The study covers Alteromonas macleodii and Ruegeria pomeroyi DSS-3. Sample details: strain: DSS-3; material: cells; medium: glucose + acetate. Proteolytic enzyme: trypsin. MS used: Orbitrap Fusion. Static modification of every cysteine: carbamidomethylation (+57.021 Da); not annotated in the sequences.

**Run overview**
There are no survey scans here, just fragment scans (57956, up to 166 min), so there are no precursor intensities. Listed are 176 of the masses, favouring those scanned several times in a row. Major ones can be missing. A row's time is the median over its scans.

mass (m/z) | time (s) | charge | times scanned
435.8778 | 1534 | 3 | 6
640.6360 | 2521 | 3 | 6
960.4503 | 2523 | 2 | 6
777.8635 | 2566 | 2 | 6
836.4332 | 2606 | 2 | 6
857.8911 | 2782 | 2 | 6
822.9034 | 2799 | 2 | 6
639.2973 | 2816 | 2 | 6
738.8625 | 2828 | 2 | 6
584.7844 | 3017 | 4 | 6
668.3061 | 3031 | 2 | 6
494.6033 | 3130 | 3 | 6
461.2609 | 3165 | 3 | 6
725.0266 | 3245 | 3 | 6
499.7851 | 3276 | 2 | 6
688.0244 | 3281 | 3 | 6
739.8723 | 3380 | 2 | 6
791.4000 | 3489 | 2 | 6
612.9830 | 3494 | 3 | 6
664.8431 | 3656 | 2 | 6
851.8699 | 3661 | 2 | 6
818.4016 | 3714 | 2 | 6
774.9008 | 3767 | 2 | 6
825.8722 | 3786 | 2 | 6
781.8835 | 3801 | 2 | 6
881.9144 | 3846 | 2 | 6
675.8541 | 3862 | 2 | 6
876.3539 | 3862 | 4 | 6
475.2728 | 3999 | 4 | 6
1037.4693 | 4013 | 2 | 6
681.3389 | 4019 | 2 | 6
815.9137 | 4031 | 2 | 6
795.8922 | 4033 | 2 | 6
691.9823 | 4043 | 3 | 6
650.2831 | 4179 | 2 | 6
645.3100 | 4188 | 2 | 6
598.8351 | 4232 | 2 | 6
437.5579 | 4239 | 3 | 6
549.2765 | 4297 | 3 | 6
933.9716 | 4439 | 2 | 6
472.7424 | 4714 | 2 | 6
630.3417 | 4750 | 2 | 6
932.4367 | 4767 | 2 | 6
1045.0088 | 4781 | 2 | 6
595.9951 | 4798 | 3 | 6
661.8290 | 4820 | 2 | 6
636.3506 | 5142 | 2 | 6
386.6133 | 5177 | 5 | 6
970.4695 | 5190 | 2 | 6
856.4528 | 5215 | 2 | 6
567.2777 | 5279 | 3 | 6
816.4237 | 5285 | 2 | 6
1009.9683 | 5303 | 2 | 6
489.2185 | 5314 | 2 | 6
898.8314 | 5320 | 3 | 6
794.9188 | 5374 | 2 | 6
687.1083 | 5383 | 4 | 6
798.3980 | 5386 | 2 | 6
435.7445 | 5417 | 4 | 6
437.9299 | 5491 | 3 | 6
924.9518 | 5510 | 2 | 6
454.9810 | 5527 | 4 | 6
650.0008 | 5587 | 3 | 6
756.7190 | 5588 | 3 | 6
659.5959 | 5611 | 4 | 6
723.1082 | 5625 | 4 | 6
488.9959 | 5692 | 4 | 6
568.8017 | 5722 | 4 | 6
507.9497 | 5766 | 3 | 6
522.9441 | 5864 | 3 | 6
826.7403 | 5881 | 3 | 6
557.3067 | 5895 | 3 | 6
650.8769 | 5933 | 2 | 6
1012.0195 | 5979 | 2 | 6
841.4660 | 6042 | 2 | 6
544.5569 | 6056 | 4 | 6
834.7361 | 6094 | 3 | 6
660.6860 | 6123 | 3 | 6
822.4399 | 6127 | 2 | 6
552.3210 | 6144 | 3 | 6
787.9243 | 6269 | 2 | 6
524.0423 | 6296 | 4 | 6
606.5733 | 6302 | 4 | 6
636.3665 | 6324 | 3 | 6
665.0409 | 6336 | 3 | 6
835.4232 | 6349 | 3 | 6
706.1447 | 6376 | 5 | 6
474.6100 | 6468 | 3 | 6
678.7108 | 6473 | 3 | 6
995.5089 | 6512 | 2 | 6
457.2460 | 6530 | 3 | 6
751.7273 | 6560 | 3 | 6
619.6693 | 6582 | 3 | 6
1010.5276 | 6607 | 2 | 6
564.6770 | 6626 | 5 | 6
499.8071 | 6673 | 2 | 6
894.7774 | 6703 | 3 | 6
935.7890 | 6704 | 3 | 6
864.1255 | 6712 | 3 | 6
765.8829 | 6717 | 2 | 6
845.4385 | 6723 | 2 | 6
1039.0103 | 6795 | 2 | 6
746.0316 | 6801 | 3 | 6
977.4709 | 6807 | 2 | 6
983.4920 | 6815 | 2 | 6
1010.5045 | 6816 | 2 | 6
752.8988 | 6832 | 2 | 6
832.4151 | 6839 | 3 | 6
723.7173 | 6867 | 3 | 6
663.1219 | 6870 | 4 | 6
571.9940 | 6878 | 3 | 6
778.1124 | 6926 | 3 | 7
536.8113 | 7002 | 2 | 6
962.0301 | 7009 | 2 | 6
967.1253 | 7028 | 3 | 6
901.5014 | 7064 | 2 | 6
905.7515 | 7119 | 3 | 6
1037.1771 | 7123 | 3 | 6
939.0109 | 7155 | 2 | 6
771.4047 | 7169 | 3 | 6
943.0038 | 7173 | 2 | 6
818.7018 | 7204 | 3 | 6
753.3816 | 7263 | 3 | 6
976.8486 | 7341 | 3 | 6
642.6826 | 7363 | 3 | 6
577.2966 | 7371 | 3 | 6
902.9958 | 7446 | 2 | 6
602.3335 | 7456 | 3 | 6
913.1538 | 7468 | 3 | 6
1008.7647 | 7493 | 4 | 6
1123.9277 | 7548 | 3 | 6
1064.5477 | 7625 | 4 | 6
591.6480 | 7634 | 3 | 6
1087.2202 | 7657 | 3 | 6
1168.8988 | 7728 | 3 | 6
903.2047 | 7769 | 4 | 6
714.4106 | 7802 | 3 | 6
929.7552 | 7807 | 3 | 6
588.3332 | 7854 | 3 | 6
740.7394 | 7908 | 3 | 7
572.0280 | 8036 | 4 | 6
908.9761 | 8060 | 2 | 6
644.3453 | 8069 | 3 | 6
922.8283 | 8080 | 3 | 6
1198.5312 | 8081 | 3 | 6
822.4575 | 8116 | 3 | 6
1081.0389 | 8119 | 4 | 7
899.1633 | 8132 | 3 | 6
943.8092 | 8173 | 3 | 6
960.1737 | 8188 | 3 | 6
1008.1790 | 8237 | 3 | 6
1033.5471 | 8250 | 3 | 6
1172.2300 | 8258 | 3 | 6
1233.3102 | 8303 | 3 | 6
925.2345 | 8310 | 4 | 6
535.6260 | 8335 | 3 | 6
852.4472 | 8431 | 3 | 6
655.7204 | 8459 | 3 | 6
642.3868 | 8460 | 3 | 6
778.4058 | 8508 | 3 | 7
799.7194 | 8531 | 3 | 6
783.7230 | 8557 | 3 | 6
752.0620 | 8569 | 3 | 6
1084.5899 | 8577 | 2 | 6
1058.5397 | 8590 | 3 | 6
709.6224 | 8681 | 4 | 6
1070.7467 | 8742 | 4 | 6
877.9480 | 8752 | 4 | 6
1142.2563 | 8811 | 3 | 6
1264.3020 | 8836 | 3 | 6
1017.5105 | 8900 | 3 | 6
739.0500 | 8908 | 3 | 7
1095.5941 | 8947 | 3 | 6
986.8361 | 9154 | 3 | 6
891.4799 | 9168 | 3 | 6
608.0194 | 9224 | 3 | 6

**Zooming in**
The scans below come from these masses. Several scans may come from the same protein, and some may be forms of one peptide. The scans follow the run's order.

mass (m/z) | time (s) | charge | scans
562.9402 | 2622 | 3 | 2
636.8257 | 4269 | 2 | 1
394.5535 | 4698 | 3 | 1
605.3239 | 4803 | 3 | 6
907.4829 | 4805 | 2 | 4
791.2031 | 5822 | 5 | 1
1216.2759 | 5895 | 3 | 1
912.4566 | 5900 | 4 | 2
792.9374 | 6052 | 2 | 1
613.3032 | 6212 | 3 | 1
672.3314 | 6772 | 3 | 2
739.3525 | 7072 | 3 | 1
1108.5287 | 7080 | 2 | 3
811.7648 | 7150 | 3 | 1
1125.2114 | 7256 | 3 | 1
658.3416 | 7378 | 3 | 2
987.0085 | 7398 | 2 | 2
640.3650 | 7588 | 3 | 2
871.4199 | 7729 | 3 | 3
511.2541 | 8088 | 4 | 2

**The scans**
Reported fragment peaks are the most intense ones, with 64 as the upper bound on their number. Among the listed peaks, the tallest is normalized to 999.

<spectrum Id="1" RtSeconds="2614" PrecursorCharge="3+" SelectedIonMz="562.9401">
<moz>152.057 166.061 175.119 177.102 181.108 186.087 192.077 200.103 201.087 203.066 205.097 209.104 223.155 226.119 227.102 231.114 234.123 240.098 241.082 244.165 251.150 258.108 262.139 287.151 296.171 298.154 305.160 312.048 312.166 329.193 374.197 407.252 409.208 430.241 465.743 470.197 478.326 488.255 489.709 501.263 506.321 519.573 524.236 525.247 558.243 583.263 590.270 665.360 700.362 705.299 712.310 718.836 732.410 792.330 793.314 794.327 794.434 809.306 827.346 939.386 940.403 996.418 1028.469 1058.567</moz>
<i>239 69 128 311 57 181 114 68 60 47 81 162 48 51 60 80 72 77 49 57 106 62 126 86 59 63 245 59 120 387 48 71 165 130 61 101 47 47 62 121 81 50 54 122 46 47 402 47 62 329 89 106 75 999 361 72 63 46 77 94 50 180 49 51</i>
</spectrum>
Ion assignments: 262.139 (y2 +DK), 409.208 (y3 +F), 524.236 (y4 +D), 712.310 (y6 +ST), 827.346 (y7 +D), 718.836 (y12^2+), 525.247 (y13^3+ +H), 251.150 (b2 +LH), 407.252 (b3 +R), 506.321 (b4 +V), 732.410 (b6 +PE), 488.255 (b8^2+ +QD), 223.155 (a2), 478.326 (a4)
Best match: LHRVPEQDSTDFDK - 90%
Protein: Thiamine diphosphokinase (SPO1321, Q5LTU1)
Likely co-fragmented peptide: GAGFSDCTPGR, charge 2, m/z 562.74; its peaks: 175.119 (y1), 186.087 (b3), 329.193 (y3), 430.241 (y4), 590.270 (y5), 705.299 (y6), 792.330 (y7), 996.418 (y9)

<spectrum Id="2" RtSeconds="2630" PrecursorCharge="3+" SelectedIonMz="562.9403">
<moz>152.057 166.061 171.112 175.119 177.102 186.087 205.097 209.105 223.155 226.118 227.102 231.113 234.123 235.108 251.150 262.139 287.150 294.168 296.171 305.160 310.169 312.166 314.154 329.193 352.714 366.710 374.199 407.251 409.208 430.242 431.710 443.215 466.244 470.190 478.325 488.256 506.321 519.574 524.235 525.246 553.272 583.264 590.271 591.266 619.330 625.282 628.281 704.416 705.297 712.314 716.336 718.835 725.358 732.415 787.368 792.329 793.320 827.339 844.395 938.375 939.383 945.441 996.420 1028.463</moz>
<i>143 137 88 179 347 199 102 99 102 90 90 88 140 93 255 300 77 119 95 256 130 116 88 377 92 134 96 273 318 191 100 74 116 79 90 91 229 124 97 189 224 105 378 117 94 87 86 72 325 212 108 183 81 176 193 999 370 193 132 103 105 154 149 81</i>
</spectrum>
Same precursor as scan 1 and at about the same time. Recurring here: that scan's b8^2+, y2, y3, y4, y6, y7, y12^2+ and y13^3+.
Ion assignments: 262.139 (y2 +DK), 409.208 (y3 +F), 524.235 (y4 +D), 625.282 (y5 +T), 712.314 (y6 +S), 827.339 (y7 +D), 718.835 (y12^2+), 787.368 (y13^2+ +H), 525.246 (y13^3+), 251.150 (b2 +LH), 407.251 (b3 +R), 506.321 (b4 +V), 732.415 (b6 +PE), 366.710 (b6^2+), 488.256 (b8^2+ +QD), 938.375 (y8-NH3), 223.155 (a2), 478.325 (a4), 704.416 (a6), 470.190 (int. PEQD), 939.383 (y8-NH3 iso1)
Best match: LHRVPEQDSTDFDK - 99%
Protein: Thiamine diphosphokinase (SPO1321, Q5LTU1)
Likely co-fragmented peptide: GAGFSDCTPGR, charge 2, m/z 562.74; its peaks: 175.119 (y1), 186.087 (b3), 329.193 (y3), 430.242 (y4), 590.271 (y5), 705.297 (y6), 792.329 (y7), 996.420 (y9)

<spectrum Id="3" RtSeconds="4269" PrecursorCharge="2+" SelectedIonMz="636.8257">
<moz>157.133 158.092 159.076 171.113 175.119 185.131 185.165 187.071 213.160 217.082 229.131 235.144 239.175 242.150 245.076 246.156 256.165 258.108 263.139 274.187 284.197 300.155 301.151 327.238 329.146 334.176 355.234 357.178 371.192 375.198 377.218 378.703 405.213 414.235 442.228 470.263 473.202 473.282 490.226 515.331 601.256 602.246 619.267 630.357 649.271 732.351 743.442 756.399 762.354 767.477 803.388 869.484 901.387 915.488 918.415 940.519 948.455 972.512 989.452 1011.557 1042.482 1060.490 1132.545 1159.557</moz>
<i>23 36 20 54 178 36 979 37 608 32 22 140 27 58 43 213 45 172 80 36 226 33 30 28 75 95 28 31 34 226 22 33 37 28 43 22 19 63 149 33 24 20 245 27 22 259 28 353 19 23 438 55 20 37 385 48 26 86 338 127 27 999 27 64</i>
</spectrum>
Ion assignments: 175.119 (y1 +R), 246.156 (y2 +A), 375.198 (y3 +E), 490.226 (y4 +D), 619.267 (y5 +E), 732.351 (y6 +L), 803.388 (y7 +A), 918.415 (y8 +D), 989.452 (y9 +A), 1060.490 (y10 +A), 1159.557 (y11 +V), 213.160 (b2 +LV), 284.197 (b3 +A), 355.234 (b4 +A), 470.263 (b5 +D), 158.092 (y1-NH3), 229.131 (y2-NH3), 473.202 (y4-NH3), 601.256 (y5-H2O), 602.246 (y5-NH3), 901.387 (y8-NH3), 1042.482 (y10-H2O), 185.165 (a2), 327.238 (a4), 159.076 (int. AD-CO), 171.113 (int. VA), 187.071 (int. AD), 217.082 (int. ED-CO), 242.150 (int. VAA), 245.076 (int. ED), 258.108 (int. AAD), 300.155 (int. DAL), 329.146 (int. AADA), 357.178 (int. VAAD), 371.192 (int. ADAL)
Best match: LVAADALEDEAR - 99%
Protein: Enoyl-CoA hydratase/isomerase family protein (SPOA0404, Q5LKH7)
Likely co-fragmented peptide: AACGGDLDQLVR, charge 2, m/z 637.81; its peaks: 274.187 (y2), 515.331 (y4), 630.357 (y5), 743.442 (y6), 915.488 (y8), 972.512 (y9), 1132.545 (y10)

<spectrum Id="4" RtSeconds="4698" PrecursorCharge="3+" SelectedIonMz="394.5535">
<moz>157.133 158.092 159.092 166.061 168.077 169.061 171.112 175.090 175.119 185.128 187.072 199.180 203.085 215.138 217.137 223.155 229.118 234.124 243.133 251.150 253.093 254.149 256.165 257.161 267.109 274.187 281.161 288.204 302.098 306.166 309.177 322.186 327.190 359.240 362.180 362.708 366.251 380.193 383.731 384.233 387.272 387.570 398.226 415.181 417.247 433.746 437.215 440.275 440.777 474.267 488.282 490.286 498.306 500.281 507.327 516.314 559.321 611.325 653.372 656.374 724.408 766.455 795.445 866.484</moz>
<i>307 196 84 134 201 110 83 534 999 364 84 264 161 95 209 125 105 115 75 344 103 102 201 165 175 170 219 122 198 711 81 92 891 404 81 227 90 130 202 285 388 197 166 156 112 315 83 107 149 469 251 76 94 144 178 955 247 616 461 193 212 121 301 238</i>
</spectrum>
Ion assignments: 175.119 (y1 +R), 288.204 (y2 +L), 359.240 (y3 +A), 474.267 (y4 +D), 611.325 (y5 +H), 306.166 (y5^2+), 724.408 (y6 +L), 362.708 (y6^2+), 795.445 (y7 +A), 398.226 (y7^2+), 866.484 (y8 +A), 433.746 (y8^2+), 490.286 (y9^2+ +I), 203.085 (b2 +AM), 158.092 (y1-NH3), 175.090 (a2), 256.165 (int. IAA), 322.186 (int. ALH), 437.215 (int. ALHD)
Best match: AMIAALHDALR - 99%
Protein: Enoyl-CoA hydratase/isomerase family protein (SPO2339, Q5LQZ3)
Likely co-fragmented peptide: IDADLPAAIER, charge 3, m/z 395.22; its peaks: 229.118 (b2), 415.181 (b4), 417.247 (y3), 488.282 (y4), 559.321 (y5), 656.374 (y6)

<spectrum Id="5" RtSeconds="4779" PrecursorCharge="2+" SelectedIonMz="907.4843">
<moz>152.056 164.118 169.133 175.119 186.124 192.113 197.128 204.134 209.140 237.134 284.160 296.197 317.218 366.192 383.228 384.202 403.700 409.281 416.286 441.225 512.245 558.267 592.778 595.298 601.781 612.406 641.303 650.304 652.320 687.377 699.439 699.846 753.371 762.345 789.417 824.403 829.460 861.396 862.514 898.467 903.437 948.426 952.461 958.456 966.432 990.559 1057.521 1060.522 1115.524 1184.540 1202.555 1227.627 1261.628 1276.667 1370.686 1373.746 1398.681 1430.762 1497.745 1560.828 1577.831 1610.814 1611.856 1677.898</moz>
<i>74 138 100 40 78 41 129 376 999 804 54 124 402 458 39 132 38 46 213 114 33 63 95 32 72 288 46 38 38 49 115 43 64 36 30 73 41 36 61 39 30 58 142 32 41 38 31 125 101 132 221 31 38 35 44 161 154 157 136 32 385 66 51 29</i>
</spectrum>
Ion assignments: 204.134 (y2 +GK), 317.218 (y3 +L), 416.286 (y4 +V), 612.406 (y6 +PV), 699.439 (y7 +S), 990.559 (y9 +QY), 1373.746 (y14), 687.377 (y14^2+), 1430.762 (y15 +G), 1577.831 (y16 +F), 789.417 (y16^2+), 237.134 (b2 +HV), 384.202 (b3 +F), 441.225 (b4 +G), 595.298 (b6 +PG), 652.320 (b7 +G), 753.371 (b8 +T), 824.403 (b9 +A), 952.461 (b10 +Q), 1115.524 (b11 +Y), 558.267 (b11^2+), 1202.555 (b12 +S), 601.781 (b12^2+), 650.304 (b13^2+ +P), 1398.681 (b14 +V), 699.846 (b14^2+), 1497.745 (b15 +V), 1610.814 (b16 +L), 186.124 (y2-H2O), 366.192 (b3-H2O), 403.700 (b9-H2O^2+), 1184.540 (b12-H2O), 592.778 (b12-H2O^2+), 641.303 (b13-H2O^2+), 209.140 (a2), 1370.686 (a14), 898.467 (precursor-H2O^2+), 169.133 (int. PV-CO), 197.128 (int. PV), 284.160 (int. SPV), 296.197 (int. PVV), 383.228 (int. SPVV), 409.281 (int. PVVL), 512.245 (int. PGGTAQ)
Best match: HVFGPGGTAQYSPVVLGK - 99%
Protein: Uncharacterized protein (SPO3587, Q5LMH6)

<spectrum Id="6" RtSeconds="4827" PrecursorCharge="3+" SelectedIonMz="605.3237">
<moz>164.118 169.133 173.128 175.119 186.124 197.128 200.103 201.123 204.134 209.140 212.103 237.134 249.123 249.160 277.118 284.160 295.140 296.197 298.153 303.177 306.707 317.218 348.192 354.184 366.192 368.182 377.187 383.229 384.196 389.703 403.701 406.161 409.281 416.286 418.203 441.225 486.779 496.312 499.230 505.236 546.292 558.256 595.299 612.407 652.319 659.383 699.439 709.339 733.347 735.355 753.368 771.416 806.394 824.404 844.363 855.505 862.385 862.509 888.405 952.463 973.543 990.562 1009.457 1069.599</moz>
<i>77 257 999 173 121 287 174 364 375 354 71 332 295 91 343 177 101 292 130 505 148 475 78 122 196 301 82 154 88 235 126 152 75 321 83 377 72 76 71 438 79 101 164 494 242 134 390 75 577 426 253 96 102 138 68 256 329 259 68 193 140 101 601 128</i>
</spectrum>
Same neutral mass as scan 5, in a different charge state. Shared peaks include scan 5's b9, b10, y2, y3, y4, y6, y7 and y9.
Ion assignments: 204.134 (y2 +GK), 317.218 (y3 +L), 416.286 (y4 +V), 612.407 (y6 +PV), 306.707 (y6^2+), 699.439 (y7 +S), 862.509 (y8 +Y), 990.562 (y9 +Q), 237.134 (b2 +HV), 441.225 (b4 +FG), 595.299 (b6 +PG), 298.153 (b6^2+), 652.319 (b7 +G), 753.368 (b8 +T), 377.187 (b8^2+), 824.404 (b9 +A), 952.463 (b10 +Q), 186.124 (y2-H2O), 973.543 (y9-NH3), 486.779 (y9-H2O^2+), 366.192 (b3-H2O), 735.355 (b8-H2O), 368.182 (b8-H2O^2+), 806.394 (b9-H2O), 403.701 (b9-H2O^2+), 209.140 (a2), 169.133 (int. PV-CO), 197.128 (int. PV), 200.103 (int. AQ), 212.103 (int. GPG), 284.160 (int. SPV), 296.197 (int. PVV), 383.229 (int. SPVV), 409.281 (int. PVVL)
Best match: HVFGPGGTAQYSPVVLGK - 99%
Protein: Uncharacterized protein (SPO3587, Q5LMH6)

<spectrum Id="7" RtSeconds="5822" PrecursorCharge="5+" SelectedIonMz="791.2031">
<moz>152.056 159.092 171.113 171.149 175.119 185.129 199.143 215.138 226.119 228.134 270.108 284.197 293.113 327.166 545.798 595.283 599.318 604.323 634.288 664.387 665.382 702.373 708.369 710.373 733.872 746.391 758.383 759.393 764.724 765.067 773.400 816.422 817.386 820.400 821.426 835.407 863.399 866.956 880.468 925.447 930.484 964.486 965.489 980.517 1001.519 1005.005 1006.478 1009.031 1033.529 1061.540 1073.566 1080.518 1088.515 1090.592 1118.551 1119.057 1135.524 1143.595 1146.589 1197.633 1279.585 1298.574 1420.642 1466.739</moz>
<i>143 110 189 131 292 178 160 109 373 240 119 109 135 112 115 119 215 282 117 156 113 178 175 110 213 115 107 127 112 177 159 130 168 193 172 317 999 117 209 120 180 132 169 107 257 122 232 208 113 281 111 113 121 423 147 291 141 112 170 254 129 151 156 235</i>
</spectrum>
Ion assignments: 175.119 (y1 +R), 702.373 (y5), 817.386 (y6 +D), 930.484 (y7 +L), 1001.519 (y8 +A), 1197.633 (y10 +PV), 599.318 (y10^2+), 1466.739 (y13 +PGD), 733.872 (y13^2+), 1061.540 (y20^2+), 1146.589 (y22^2+ +GL), 764.724 (y22^3+), 821.426 (y24^3+ +GL), 634.288 (b5), 863.399 (b8 +TGA), 1088.515 (b10 +PQ), 595.283 (b11^2+ +T), 835.407 (a8), 226.119 (int. GAP), 228.134 (int. GLG), 270.108 (int. PGD), 284.197 (int. LGL), 327.166 (int. PQT)
Best match: FRTNDTGAPQTEGLGLGLGGENGLKPGDPVALDQHYVR picked at isotope +2 - 85%
Protein: Uncharacterized protein (SPO3587, Q5LMH6)

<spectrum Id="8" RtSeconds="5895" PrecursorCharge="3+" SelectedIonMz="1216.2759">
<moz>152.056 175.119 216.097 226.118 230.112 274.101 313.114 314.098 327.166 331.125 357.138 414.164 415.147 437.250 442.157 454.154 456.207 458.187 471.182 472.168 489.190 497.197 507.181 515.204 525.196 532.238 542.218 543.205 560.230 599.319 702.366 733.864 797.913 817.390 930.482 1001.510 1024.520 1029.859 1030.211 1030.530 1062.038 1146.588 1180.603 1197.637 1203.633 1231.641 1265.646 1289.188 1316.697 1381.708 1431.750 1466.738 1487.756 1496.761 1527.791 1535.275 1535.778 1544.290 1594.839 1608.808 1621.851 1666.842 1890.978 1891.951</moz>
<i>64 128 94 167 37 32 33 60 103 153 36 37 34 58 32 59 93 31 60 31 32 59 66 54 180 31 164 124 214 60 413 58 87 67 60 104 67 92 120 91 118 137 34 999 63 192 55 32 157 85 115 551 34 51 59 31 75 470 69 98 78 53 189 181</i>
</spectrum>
Ion assignments: 175.119 (y1 +R), 437.250 (y3 +YV), 702.366 (y5 +QH), 817.390 (y6 +D), 930.482 (y7 +L), 1001.510 (y8 +A), 1197.637 (y10 +PV), 599.319 (y10^2+), 1466.738 (y13 +PGD), 733.864 (y13^2+), 1594.839 (y14 +K), 797.913 (y14^2+), 1146.588 (y22^2+), 1231.641 (y24^2+ +GL), 1316.697 (y26^2+ +GL), 1431.750 (y28^2+ +TE), 1544.290 (y30^2+ +PQ), 216.097 (b2 +TN), 331.125 (b3 +D), 489.190 (b5 +TG), 560.230 (b6 +A), 1180.603 (y10-NH3), 1024.520 (y19-NH3^2+), 1535.275 (y30-H2O^2+), 1535.778 (y30-NH3^2+), 313.114 (b3-H2O), 314.098 (b3-NH3), 414.164 (b4-H2O), 415.147 (b4-NH3), 471.182 (b5-H2O), 472.168 (b5-NH3), 542.218 (b6-H2O), 543.205 (b6-NH3), 532.238 (a6), 226.118 (int. PQ), 230.112 (int. QT), 274.101 (int. DTG), 327.166 (int. PQT), 456.207 (int. PQTE)
Best match: TNDTGAPQTEGLGLGLGGENGLKPGDPVALDQHYVR - 90%
Protein: Uncharacterized protein (SPO3587, Q5LMH6)

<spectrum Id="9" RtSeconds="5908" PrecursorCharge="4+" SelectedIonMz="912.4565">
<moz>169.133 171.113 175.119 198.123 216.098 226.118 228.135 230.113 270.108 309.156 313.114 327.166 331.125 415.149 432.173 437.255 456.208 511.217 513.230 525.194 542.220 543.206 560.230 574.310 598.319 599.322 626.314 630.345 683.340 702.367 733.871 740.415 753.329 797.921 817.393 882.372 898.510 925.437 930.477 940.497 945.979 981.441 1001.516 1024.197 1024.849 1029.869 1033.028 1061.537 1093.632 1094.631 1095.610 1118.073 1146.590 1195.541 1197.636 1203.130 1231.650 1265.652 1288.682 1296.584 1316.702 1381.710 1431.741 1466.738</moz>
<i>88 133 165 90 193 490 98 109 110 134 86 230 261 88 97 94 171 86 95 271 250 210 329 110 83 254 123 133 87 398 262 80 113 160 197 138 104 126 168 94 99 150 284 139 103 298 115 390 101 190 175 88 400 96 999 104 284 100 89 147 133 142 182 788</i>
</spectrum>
Same neutral mass as scan 8, at another charge and at about the same time. The peaks in common include scan 8's y10^2+, y13, y13^2+, y14^2+, y22^2+, y24^2+, y26^2+ and y28^2+.
Ion assignments: 175.119 (y1 +R), 437.255 (y3 +YV), 574.310 (y4 +H), 702.367 (y5 +Q), 817.393 (y6 +D), 930.477 (y7 +L), 1001.516 (y8 +A), 1197.636 (y10 +PV), 599.322 (y10^2+), 1466.738 (y13 +PGD), 733.871 (y13^2+), 797.921 (y14^2+ +K), 1033.028 (y19^2+), 1061.537 (y20^2+ +G), 1118.073 (y21^2+ +L), 1146.590 (y22^2+ +G), 1203.130 (y23^2+ +L), 1231.650 (y24^2+ +G), 1316.702 (y26^2+ +GL), 1431.741 (y28^2+ +TE), 1029.869 (y30^3+ +PQ), 216.098 (b2 +TN), 331.125 (b3 +D), 432.173 (b4 +T), 560.230 (b6 +GA), 313.114 (b3-H2O), 415.149 (b4-NH3), 542.220 (b6-H2O), 543.206 (b6-NH3), 171.113 (int. GL), 198.123 (int. PQ-CO), 226.118 (int. PQ), 228.135 (int. GLG), 230.113 (int. QT), 270.108 (int. PGD), 309.156 (int. PQT-H2O), 327.166 (int. PQT), 456.208 (int. PQTE), 513.230 (int. PQTEG), 626.314 (int. PQTEGL)
Best match: TNDTGAPQTEGLGLGLGGENGLKPGDPVALDQHYVR - 99%
Protein: Uncharacterized protein (SPO3587, Q5LMH6)

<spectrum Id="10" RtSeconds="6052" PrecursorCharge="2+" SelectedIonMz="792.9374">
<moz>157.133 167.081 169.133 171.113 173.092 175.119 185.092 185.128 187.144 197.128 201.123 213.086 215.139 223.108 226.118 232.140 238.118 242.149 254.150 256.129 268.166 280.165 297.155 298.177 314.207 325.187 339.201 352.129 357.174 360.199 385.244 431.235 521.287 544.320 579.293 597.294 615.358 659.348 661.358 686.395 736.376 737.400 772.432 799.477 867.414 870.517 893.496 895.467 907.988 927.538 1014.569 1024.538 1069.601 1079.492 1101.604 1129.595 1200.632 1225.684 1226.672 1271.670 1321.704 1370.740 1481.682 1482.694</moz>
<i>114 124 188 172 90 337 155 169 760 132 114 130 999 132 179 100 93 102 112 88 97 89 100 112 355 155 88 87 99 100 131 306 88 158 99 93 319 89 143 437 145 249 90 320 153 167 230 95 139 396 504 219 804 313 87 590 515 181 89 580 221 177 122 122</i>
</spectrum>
Ion assignments: 175.119 (y1 +R), 232.140 (y2 +G), 360.199 (y3 +Q), 431.235 (y4 +A), 544.320 (y5 +L), 615.358 (y6 +A), 686.395 (y7 +A), 799.477 (y8 +L), 870.517 (y9 +A), 927.538 (y10 +G), 1014.569 (y11 +S), 1129.595 (y12 +D), 1200.632 (y13 +A), 1271.670 (y14 +A), 1370.740 (y15 +V), 215.139 (b2 +TL), 314.207 (b3 +V), 385.244 (b4 +A), 1225.684 (b14), 197.128 (b2-H2O), 187.144 (a2), 157.133 (int. AL-CO), 171.113 (int. VA), 185.128 (int. AL), 242.149 (int. VAA)
Best match: TLVAADSGALAALAQGR - 99%
Protein: Thiamine diphosphokinase (SPO1321, Q5LTU1)

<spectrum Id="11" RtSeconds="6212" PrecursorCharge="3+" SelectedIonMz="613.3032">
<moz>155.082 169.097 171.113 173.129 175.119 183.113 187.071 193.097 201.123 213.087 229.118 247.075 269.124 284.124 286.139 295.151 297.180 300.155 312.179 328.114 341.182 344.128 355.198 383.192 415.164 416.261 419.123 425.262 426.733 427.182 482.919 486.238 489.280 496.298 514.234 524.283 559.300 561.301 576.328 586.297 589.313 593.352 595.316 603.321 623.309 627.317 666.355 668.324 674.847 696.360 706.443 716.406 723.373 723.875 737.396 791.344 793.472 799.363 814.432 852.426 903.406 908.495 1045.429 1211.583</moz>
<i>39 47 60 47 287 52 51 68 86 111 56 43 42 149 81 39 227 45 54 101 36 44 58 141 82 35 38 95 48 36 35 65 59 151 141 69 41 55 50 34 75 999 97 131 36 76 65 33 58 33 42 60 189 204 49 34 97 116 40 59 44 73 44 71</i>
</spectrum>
Ion assignments: 175.119 (y1 +R), 312.179 (y2 +H), 425.262 (y3 +L), 496.298 (y4 +A), 593.352 (y5 +P), 297.180 (y5^2+), 793.472 (y7 +SL), 908.495 (y8 +D), 1211.583 (y11 +GDM), 344.128 (b3 +MPD), 415.164 (b4 +A), 514.234 (b5 +V), 627.317 (b6 +I), 799.363 (b8 +GD), 1045.429 (b10 +MD), 295.151 (y2-NH3), 576.328 (y5-NH3), 486.238 (a5), 169.097 (int. PA), 171.113 (int. AV), 173.129 (int. SL-CO), 183.113 (int. SL-H2O), 187.071 (int. DA), 201.123 (int. SL), 213.087 (int. PD), 247.075 (int. DM), 284.124 (int. PDA), 286.139 (int. DAV), 383.192 (int. PDAV), 419.123 (int. GDMD)
Best match: MPDAVIGDMDSLPALHR - 98%
Protein: Thiamine diphosphokinase (SPO1321, Q5LTU1)

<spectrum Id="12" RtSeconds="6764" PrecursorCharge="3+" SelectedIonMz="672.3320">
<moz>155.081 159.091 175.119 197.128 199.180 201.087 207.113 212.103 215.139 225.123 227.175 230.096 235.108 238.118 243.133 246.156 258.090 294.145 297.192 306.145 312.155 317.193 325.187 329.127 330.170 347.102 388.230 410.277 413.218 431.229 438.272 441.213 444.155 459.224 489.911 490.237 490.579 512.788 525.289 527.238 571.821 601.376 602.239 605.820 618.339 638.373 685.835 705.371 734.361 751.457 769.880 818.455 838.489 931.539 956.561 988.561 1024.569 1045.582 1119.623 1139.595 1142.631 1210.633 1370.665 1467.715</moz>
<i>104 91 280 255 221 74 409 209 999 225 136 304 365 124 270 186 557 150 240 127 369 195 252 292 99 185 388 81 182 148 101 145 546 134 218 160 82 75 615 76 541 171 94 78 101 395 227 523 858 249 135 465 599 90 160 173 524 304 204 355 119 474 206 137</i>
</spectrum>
Ion assignments: 175.119 (y1 +R), 246.156 (y2 +A), 317.193 (y3 +A), 388.230 (y4 +A), 525.289 (y5 +H), 638.373 (y6 +L), 751.457 (y7 +L), 838.489 (y8 +S), 1024.569 (y9 +W), 512.788 (y9^2+), 1139.595 (y10 +D), 1210.633 (y11 +A), 605.820 (y11^2+), 1370.665 (y12 +C), 685.835 (y12^2+), 1467.715 (y13 +P), 734.361 (y13^2+), 769.880 (y14^2+ +A), 243.133 (b2 +EL), 225.123 (b2-H2O), 312.155 (b3-H2O), 459.224 (b4-H2O), 215.139 (a2), 199.180 (int. LL-CO), 207.113 (int. SF-CO), 227.175 (int. LL), 230.096 (int. PC-CO), 235.108 (int. SF), 258.090 (int. PC), 306.145 (int. SFA), 329.127 (int. APC), 347.102 (int. CAD), 444.155 (int. PCAD), 159.091 (imm. W)
Best match: ELSFAPCADWSLLHAAAR - 99%
Protein: Purine nucleoside phosphorylase DeoD-type (deoD, Q5LXG0)
Likely co-fragmented peptide: SDPGGLLSQMLAR, charge 2, m/z 672.85; its peaks: 618.339 (y5), 705.371 (y6), 818.455 (y7), 931.539 (y8), 988.561 (y9), 1045.582 (y10), 1142.631 (y11)

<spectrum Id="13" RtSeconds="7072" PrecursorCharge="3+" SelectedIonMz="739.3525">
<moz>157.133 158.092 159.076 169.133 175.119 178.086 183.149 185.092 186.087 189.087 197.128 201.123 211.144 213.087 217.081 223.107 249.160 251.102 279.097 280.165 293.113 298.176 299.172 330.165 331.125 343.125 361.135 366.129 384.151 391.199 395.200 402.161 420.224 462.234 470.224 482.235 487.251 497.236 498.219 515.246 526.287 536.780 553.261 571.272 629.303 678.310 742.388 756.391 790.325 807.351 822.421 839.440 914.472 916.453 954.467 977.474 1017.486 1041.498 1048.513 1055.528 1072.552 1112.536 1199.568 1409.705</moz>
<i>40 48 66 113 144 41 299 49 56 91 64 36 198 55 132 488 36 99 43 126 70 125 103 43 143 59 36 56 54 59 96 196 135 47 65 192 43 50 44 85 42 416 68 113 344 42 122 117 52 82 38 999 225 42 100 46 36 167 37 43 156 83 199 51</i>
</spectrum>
Ion assignments: 175.119 (y1 +R), 395.200 (y3 +GY), 482.235 (y4 +S), 629.303 (y5 +F), 742.388 (y6 +L), 839.440 (y7 +P), 420.224 (y7^2+), 954.467 (y8 +D), 1041.498 (y9 +S), 1112.536 (y10 +A), 1199.568 (y11 +S), 1409.705 (y13 +PL), 217.081 (b2 +SE), 331.125 (b3 +N), 402.161 (b4 +A), 515.246 (b5 +L), 678.310 (b6 +Y), 807.351 (b7 +E), 1017.486 (b9 +PL), 158.092 (y1-NH3), 822.421 (y7-NH3), 384.151 (b4-H2O), 497.236 (b5-H2O), 498.219 (b5-NH3), 790.325 (b7-NH3), 189.087 (a2), 487.251 (a5), 159.076 (int. SA), 183.149 (int. PL-CO), 185.092 (int. DP-CO), 186.087 (int. NA), 201.123 (int. LS), 211.144 (int. PL), 213.087 (int. DP), 280.165 (int. PLS-H2O), 293.113 (int. YE), 298.176 (int. PLS), 299.172 (int. NAL), 361.135 (int. SASD), 462.234 (int. NALY), 571.272 (int. PLSASD)
Best match: SENALYEPLSASDPLFSGYR - 99%
Protein: Uncharacterized protein (SPO3587, Q5LMH6)

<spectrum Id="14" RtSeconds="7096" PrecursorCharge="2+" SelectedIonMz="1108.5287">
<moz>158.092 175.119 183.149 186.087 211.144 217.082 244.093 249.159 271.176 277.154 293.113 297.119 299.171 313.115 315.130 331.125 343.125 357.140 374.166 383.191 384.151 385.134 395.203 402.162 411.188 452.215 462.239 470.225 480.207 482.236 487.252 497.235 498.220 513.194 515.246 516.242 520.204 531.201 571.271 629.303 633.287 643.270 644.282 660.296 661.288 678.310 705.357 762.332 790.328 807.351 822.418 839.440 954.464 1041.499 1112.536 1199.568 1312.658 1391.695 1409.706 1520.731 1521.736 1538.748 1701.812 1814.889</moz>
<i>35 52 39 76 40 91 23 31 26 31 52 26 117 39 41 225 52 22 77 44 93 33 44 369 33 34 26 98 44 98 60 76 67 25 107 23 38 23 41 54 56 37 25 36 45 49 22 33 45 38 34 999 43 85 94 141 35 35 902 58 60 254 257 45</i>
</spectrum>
The same neutral mass as scan 13, in a different charge state and at about the same time. The peaks in common include that scan's y4, y5, y7, y8, y9, y10, y11 and y13.
Ion assignments: 175.119 (y1 +R), 395.203 (y3 +GY), 482.236 (y4 +S), 629.303 (y5 +F), 839.440 (y7 +PL), 954.464 (y8 +D), 1041.499 (y9 +S), 1112.536 (y10 +A), 1199.568 (y11 +S), 1312.658 (y12 +L), 1409.706 (y13 +P), 705.357 (y13^2+), 1538.748 (y14 +E), 1701.812 (y15 +Y), 1814.889 (y16 +L), 217.082 (b2 +SE), 331.125 (b3 +N), 402.162 (b4 +A), 515.246 (b5 +L), 678.310 (b6 +Y), 807.351 (b7 +E), 158.092 (y1-NH3), 822.418 (y7-NH3), 1391.695 (y13-H2O), 1520.731 (y14-H2O), 313.115 (b3-H2O), 384.151 (b4-H2O), 385.134 (b4-NH3), 497.235 (b5-H2O), 498.220 (b5-NH3), 660.296 (b6-H2O), 661.288 (b6-NH3), 790.328 (b7-NH3), 374.166 (a4), 487.252 (a5), 183.149 (int. PL-CO), 186.087 (int. NA), 211.144 (int. PL), 244.093 (int. EN), 249.159 (int. LY-CO), 277.154 (int. LY), 293.113 (int. YE), 297.119 (int. ENA-H2O), 299.171 (int. NAL), 315.130 (int. ENA), 571.271 (int. PLSASD), 1521.736 (y14-H2O iso1)
Best match: SENALYEPLSASDPLFSGYR - 99%
Protein: Uncharacterized protein (SPO3587, Q5LMH6)

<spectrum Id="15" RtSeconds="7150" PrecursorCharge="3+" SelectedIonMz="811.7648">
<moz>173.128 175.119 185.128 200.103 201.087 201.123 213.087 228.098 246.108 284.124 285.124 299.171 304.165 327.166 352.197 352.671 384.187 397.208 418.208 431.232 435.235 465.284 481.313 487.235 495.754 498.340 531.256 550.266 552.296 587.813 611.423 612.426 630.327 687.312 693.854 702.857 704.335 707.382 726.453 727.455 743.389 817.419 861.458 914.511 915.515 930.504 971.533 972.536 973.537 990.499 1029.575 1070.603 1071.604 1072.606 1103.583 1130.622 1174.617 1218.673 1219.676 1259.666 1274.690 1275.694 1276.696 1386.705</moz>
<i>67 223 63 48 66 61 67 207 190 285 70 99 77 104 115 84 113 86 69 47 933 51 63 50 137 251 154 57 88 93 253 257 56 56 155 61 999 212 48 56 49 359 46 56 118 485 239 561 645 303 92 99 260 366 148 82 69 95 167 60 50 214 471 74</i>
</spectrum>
Ion assignments: 175.119 (y1 +R), 435.235 (y3 +PY), 550.266 (y4 +D), 704.335 (y6 +PG), 352.671 (y6^2+), 817.419 (y7 +L), 930.504 (y8 +L), 1029.575 (y9 +V), 1130.622 (y10 +T), 1259.666 (y11 +E), 352.197 (b3 +TIH), 465.284 (b4 +I), 707.382 (b7 +GAN), 861.458 (b9 +PG), 431.232 (b9^2+), 990.499 (b10 +E), 495.754 (b10^2+), 1103.583 (b11 +I), 552.296 (b11^2+), 1174.617 (b12 +A), 587.813 (b12^2+), 702.857 (b14^2+ +ET), 418.208 (y3-NH3), 687.312 (y6-NH3), 487.235 (b10-NH3^2+), 1386.705 (b14-H2O), 693.854 (b14-H2O^2+), 743.389 (b15-H2O^2+), 173.128 (int. TV-CO), 185.128 (int. IA), 201.087 (int. AE), 201.123 (int. TV), 213.087 (int. DP), 284.124 (int. PGE), 397.208 (int. PGEI)
Best match: TIHIGANPGEIAETVLLPGDPYR - 99%
Protein: Purine nucleoside phosphorylase DeoD-type (deoD, Q5LXG0)

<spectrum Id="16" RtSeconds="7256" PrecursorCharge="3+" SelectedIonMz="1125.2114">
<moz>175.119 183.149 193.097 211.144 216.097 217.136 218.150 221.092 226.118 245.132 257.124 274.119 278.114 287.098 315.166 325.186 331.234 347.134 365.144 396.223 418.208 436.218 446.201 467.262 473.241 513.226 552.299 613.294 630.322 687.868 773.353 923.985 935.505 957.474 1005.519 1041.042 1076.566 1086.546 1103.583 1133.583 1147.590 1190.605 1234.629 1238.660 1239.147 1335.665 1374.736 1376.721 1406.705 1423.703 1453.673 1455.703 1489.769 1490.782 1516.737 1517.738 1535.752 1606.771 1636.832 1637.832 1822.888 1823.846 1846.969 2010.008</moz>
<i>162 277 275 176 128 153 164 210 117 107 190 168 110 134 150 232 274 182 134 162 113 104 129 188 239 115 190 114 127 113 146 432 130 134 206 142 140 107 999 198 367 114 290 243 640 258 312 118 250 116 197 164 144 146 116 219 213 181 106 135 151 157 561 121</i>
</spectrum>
Ion assignments: no assignments
Best match: no peptide assigned
Seems to contain ions of: GYGSVGNDM[Oxidation]PINAAYPLFDSAIPQREFDLAK, charge 3, m/z 1124.87; its peaks: 218.150 (y2), 221.092 (b2), 278.114 (b3), 331.234 (y3), 365.144 (b4), 1103.583 (y9), 1374.736 (y12), 1489.769 (y13), 1636.832 (y14), 1846.969 (y16)

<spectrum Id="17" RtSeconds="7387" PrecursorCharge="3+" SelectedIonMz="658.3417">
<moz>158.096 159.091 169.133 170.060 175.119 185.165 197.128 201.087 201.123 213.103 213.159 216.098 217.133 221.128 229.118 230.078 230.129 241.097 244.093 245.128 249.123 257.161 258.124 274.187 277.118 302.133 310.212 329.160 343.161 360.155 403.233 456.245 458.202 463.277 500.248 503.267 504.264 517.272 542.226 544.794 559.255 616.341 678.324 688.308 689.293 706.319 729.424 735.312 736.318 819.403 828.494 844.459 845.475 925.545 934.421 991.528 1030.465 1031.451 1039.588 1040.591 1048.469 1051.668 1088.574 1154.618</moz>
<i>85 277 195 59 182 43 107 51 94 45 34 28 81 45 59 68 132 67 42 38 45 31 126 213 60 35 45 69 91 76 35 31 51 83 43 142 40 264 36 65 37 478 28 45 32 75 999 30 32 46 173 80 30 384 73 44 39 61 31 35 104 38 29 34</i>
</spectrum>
Ion assignments: 175.119 (y1 +R), 274.187 (y2 +V), 403.233 (y3 +E), 517.272 (y4 +N), 616.341 (y5 +V), 729.424 (y6 +L), 828.494 (y7 +V), 925.545 (y8 +P), 463.277 (y8^2+), 1039.588 (y9 +N), 1154.618 (y10 +D), 258.124 (b2 +WA), 329.160 (b3 +A), 458.202 (b4 +E), 559.255 (b5 +T), 706.319 (b6 +F), 819.403 (b7 +L), 934.421 (b8 +D), 1048.469 (b9 +N), 257.161 (y2-NH3), 500.248 (y4-NH3), 688.308 (b6-H2O), 1030.465 (b9-H2O), 1031.451 (b9-NH3), 230.129 (a2), 678.324 (a6), 169.133 (int. PV-CO), 185.165 (int. VL-CO), 197.128 (int. PV), 201.087 (int. AE), 213.159 (int. VL), 216.098 (int. NE-CO), 221.128 (int. TF-CO), 230.078 (int. DN), 244.093 (int. NE), 249.123 (int. TF), 302.133 (int. AET), 310.212 (int. PVL), 343.161 (int. LDN), 456.245 (int. LVNE), 159.091 (imm. W), 1040.591 (y9 iso1)
Best match: WAAETFLDNPVLVNEVR - 99%
Protein: Purine nucleoside phosphorylase DeoD-type (deoD, Q5LXG0)
Likely co-fragmented peptide: DIPFDLLPAGMK, charge 2, m/z 658.85; its peaks: 229.118 (b2), 503.267 (y5), 844.459 (y8), 991.528 (y9), 1088.574 (y10)

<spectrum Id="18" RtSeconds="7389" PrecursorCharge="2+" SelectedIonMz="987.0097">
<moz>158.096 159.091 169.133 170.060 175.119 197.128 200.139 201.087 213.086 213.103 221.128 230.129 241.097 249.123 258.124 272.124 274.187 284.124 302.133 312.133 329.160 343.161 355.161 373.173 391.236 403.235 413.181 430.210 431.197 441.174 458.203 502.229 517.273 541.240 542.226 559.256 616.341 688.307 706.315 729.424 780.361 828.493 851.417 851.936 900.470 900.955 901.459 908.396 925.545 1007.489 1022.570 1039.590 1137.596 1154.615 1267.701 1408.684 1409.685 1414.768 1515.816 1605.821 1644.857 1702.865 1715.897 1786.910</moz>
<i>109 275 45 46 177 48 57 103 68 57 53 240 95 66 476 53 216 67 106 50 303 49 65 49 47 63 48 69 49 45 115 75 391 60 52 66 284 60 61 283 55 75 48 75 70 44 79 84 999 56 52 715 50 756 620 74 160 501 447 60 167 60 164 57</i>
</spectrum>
Same neutral mass as scan 17, at another charge and at about the same time. The peaks in common include that scan's y2, y4, y5, y6, y7, y8, y9 and y10.
Ion assignments: 175.119 (y1 +R), 274.187 (y2 +V), 517.273 (y4 +NE), 616.341 (y5 +V), 729.424 (y6 +L), 828.493 (y7 +V), 925.545 (y8 +P), 1039.590 (y9 +N), 1154.615 (y10 +D), 1267.701 (y11 +L), 1414.768 (y12 +F), 1515.816 (y13 +T), 1644.857 (y14 +E), 1715.897 (y15 +A), 258.124 (b2 +WA), 329.160 (b3 +A), 458.203 (b4 +E), 559.256 (b5 +T), 706.315 (b6 +F), 1022.570 (y9-NH3), 1137.596 (y10-NH3), 541.240 (b5-H2O), 688.307 (b6-H2O), 230.129 (a2), 430.210 (a4), 169.133 (int. PV-CO), 197.128 (int. PV), 201.087 (int. AE), 221.128 (int. TF-CO), 249.123 (int. TF), 272.124 (int. AAE), 284.124 (int. AET-H2O), 302.133 (int. AET), 343.161 (int. LDN), 373.173 (int. AAET), 159.091 (imm. W)
Best match: WAAETFLDNPVLVNEVR - 99%
Protein: Purine nucleoside phosphorylase DeoD-type (deoD, Q5LXG0)

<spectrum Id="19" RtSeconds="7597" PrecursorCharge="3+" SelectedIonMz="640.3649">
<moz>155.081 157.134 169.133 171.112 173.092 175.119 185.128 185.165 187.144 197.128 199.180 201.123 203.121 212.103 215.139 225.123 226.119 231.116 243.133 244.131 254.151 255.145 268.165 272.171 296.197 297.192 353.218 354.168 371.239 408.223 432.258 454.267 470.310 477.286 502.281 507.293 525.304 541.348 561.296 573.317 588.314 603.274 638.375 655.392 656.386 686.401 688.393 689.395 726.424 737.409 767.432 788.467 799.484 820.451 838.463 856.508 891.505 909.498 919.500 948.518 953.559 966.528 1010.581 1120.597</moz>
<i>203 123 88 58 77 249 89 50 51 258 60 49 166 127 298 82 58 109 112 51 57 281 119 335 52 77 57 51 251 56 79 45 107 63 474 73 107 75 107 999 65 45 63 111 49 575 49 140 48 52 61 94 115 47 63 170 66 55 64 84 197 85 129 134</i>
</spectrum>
Ion assignments: 175.119 (y1 +R), 272.171 (y2 +P), 371.239 (y3 +V), 502.281 (y4 +M), 573.317 (y5 +A), 686.401 (y6 +L), 799.484 (y7 +L), 856.508 (y8 +G), 953.559 (y9 +P), 477.286 (y9^2+), 1010.581 (y10 +G), 173.092 (b2 +AT), 525.304 (b6), 767.432 (b8 +IE), 838.463 (b9 +A), 909.498 (b10 +A), 966.528 (b11 +G), 1120.597 (b13 +PG), 255.145 (y2-NH3), 243.133 (y4-NH3^2+), 155.081 (b2-H2O), 212.103 (b3-H2O), 408.223 (b5-H2O), 507.293 (b6-H2O), 820.451 (b9-H2O), 948.518 (b11-H2O), 157.134 (int. LA-CO), 169.133 (int. PV-CO), 171.112 (int. GL), 185.128 (int. LA), 197.128 (int. PV), 203.121 (int. MV-CO), 226.119 (int. AGP), 231.116 (int. MV), 254.151 (int. GPV), 268.165 (int. PGL), 296.197 (int. PVV), 353.218 (int. GPVV)
Best match: ATGPVVIEAAGPGLLAMVPR - 99%
Protein: Thiamine diphosphokinase (SPO1321, Q5LTU1)
Likely co-fragmented peptide: EIELEDKFENMGAQMVKEVASR, charge 4, m/z 639.06; its peaks: 432.258 (y4), 561.296 (y5), 689.395 (y6), 788.467 (y7), 919.500 (y8)

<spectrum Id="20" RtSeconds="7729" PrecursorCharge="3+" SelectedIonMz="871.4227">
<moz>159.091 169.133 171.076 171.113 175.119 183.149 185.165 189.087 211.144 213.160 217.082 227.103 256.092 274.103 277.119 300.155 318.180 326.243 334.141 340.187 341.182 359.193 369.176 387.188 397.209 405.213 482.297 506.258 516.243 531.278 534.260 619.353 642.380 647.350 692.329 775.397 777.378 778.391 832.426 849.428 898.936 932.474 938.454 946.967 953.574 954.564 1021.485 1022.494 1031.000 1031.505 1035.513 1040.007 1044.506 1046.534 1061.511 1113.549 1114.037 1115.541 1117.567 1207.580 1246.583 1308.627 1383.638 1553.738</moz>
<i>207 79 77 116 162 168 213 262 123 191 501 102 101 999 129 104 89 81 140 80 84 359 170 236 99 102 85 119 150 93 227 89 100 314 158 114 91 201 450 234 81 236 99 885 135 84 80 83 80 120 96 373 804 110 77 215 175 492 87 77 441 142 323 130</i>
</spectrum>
Ion assignments: 175.119 (y1 +R), 647.350 (y6), 775.397 (y7 +Q), 832.426 (y8 +G), 1044.506 (y10 +PD), 1115.541 (y11 +A), 1246.583 (y12 +M), 1383.638 (y13 +H), 692.329 (y13^2+), 1553.738 (y15 +GL), 777.378 (y15^2+), 946.967 (y18^2+ +PLE), 1113.549 (y20^2+ +FW), 217.082 (b2 +SE), 274.103 (b3 +G), 387.188 (b4 +L), 534.260 (b5 +F), 1040.007 (b19^2+), 938.454 (y18-NH3^2+), 256.092 (b3-H2O), 369.176 (b4-H2O), 516.243 (b5-H2O), 1031.000 (b19-H2O^2+), 189.087 (a2), 359.193 (a4), 506.258 (a5), 171.113 (int. GL), 183.149 (int. PL-CO), 211.144 (int. PL), 300.155 (int. EGL), 318.180 (int. GLF), 340.187 (int. PLE), 397.209 (int. PLEG), 159.091 (imm. W), 1031.505 (b19-H2O^2+ iso1)
Best match: SEGLFWPLEGLHMAPDGQIGTSNR - 99%
Protein: Thiamine diphosphokinase (SPO1321, Q5LTU1)

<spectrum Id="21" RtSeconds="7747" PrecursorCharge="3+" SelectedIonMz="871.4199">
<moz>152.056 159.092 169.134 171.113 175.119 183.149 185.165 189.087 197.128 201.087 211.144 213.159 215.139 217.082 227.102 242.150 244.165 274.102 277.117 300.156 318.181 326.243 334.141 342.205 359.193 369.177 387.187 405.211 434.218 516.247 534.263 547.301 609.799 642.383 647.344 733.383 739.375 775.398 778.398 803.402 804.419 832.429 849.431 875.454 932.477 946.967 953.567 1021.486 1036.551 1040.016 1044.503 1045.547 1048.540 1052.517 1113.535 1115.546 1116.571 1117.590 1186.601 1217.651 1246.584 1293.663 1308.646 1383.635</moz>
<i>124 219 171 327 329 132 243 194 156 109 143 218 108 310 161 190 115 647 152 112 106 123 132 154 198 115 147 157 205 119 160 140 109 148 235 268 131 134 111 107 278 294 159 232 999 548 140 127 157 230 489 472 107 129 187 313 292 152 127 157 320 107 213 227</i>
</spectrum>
Same precursor as scan 20 and at about the same time. The peaks in common include that scan's y7, y8, y10, y11, y12, y13, y18^2+ and y20^2+.
Ion assignments: 175.119 (y1 +R), 647.344 (y6), 775.398 (y7 +Q), 832.429 (y8 +G), 1044.503 (y10 +PD), 1115.546 (y11 +A), 1246.584 (y12 +M), 1383.635 (y13 +H), 946.967 (y18^2+), 1113.535 (y20^2+ +FW), 217.082 (b2 +SE), 274.102 (b3 +G), 387.187 (b4 +L), 534.263 (b5 +F), 1040.016 (b19^2+), 369.177 (b4-H2O), 516.247 (b5-H2O), 189.087 (a2), 359.193 (a4), 300.156 (int. EGL), 318.181 (int. GLF), 159.092 (imm. W)
Best match: SEGLFWPLEGLHMAPDGQIGTSNR - 99%
Protein: Thiamine diphosphokinase (SPO1321, Q5LTU1)
Likely co-fragmented peptide: LGAPVDRPVMQETTALGAAWLAGMR, charge 3, m/z 871.12; its peaks: 171.113 (b2), 242.150 (b3), 434.218 (y4), 547.301 (y5), 733.383 (y6), 804.419 (y7), 875.454 (y8), 932.477 (y9), 1217.651 (y12), 1293.663 (b12)

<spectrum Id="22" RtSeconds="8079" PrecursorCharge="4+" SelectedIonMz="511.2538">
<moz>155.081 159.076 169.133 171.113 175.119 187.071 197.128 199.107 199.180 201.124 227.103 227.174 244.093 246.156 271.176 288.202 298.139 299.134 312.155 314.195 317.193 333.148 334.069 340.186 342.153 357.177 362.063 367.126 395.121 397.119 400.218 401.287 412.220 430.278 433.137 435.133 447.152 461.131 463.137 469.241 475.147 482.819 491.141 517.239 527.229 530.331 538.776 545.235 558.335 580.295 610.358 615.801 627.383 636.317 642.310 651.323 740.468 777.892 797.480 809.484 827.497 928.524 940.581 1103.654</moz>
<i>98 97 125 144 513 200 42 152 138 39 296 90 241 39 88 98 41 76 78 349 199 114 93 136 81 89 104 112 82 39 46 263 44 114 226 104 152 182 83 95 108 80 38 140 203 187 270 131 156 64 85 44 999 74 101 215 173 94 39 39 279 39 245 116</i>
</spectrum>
Ion assignments: no assignments
Best match: unassigned

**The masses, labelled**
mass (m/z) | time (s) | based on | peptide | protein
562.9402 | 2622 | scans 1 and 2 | LHRVPEQDSTDFDK | Thiamine diphosphokinase (Q5LTU1)
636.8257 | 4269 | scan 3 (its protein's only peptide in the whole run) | LVAADALEDEAR | Enoyl-CoA hydratase/isomerase family protein (Q5LKH7) (rests on one peptide)
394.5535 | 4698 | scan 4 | AMIAALHDALR | Enoyl-CoA hydratase/isomerase family protein (Q5LQZ3)
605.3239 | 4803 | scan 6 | HVFGPGGTAQYSPVVLGK | Uncharacterized protein (Q5LMH6)
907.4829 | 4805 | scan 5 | HVFGPGGTAQYSPVVLGK | Uncharacterized protein (Q5LMH6)
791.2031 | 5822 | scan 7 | FRTNDTGAPQTEGLGLGLGGENGLKPGDPVALDQHYVR picked at isotope +2 | Uncharacterized protein (Q5LMH6)
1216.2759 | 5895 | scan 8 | TNDTGAPQTEGLGLGLGGENGLKPGDPVALDQHYVR | Uncharacterized protein (Q5LMH6)
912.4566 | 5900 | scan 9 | TNDTGAPQTEGLGLGLGGENGLKPGDPVALDQHYVR | Uncharacterized protein (Q5LMH6)
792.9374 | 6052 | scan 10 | TLVAADSGALAALAQGR | Thiamine diphosphokinase (Q5LTU1)
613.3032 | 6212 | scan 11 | MPDAVIGDMDSLPALHR | Thiamine diphosphokinase (Q5LTU1)
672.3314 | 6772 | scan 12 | ELSFAPCADWSLLHAAAR | deoD
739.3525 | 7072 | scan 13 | SENALYEPLSASDPLFSGYR | Uncharacterized protein (Q5LMH6)
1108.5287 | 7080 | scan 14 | SENALYEPLSASDPLFSGYR | Uncharacterized protein (Q5LMH6)
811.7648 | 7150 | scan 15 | TIHIGANPGEIAETVLLPGDPYR | deoD
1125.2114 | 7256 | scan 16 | unknown | -
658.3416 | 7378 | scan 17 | WAAETFLDNPVLVNEVR | deoD
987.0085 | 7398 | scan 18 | WAAETFLDNPVLVNEVR | deoD
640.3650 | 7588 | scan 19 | ATGPVVIEAAGPGLLAMVPR | Thiamine diphosphokinase (Q5LTU1)
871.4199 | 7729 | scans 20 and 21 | SEGLFWPLEGLHMAPDGQIGTSNR | Thiamine diphosphokinase (Q5LTU1)
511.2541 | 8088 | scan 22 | unknown | -

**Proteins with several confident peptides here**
- Scans 1, 2, 10, 11, 19, 20 and 21: 5 peptides of Thiamine diphosphokinase (SPO1321, Q5LTU1). These scans cover residues 34-67, 75-88 and 164-207 of its 230 residues.
- Scans 5, 6, 7, 8, 9, 13 and 14: 4 peptides of Uncharacterized protein (SPO3587, Q5LMH6). These scans cover residues 2-59 and 184-201 of its 209 residues.
- Scans 12, 15, 17 and 18: 3 peptides of Purine nucleoside phosphorylase DeoD-type (deoD, Q5LXG0). These scans cover residues 2-24, 27-43 and 122-139 of its 236 residues.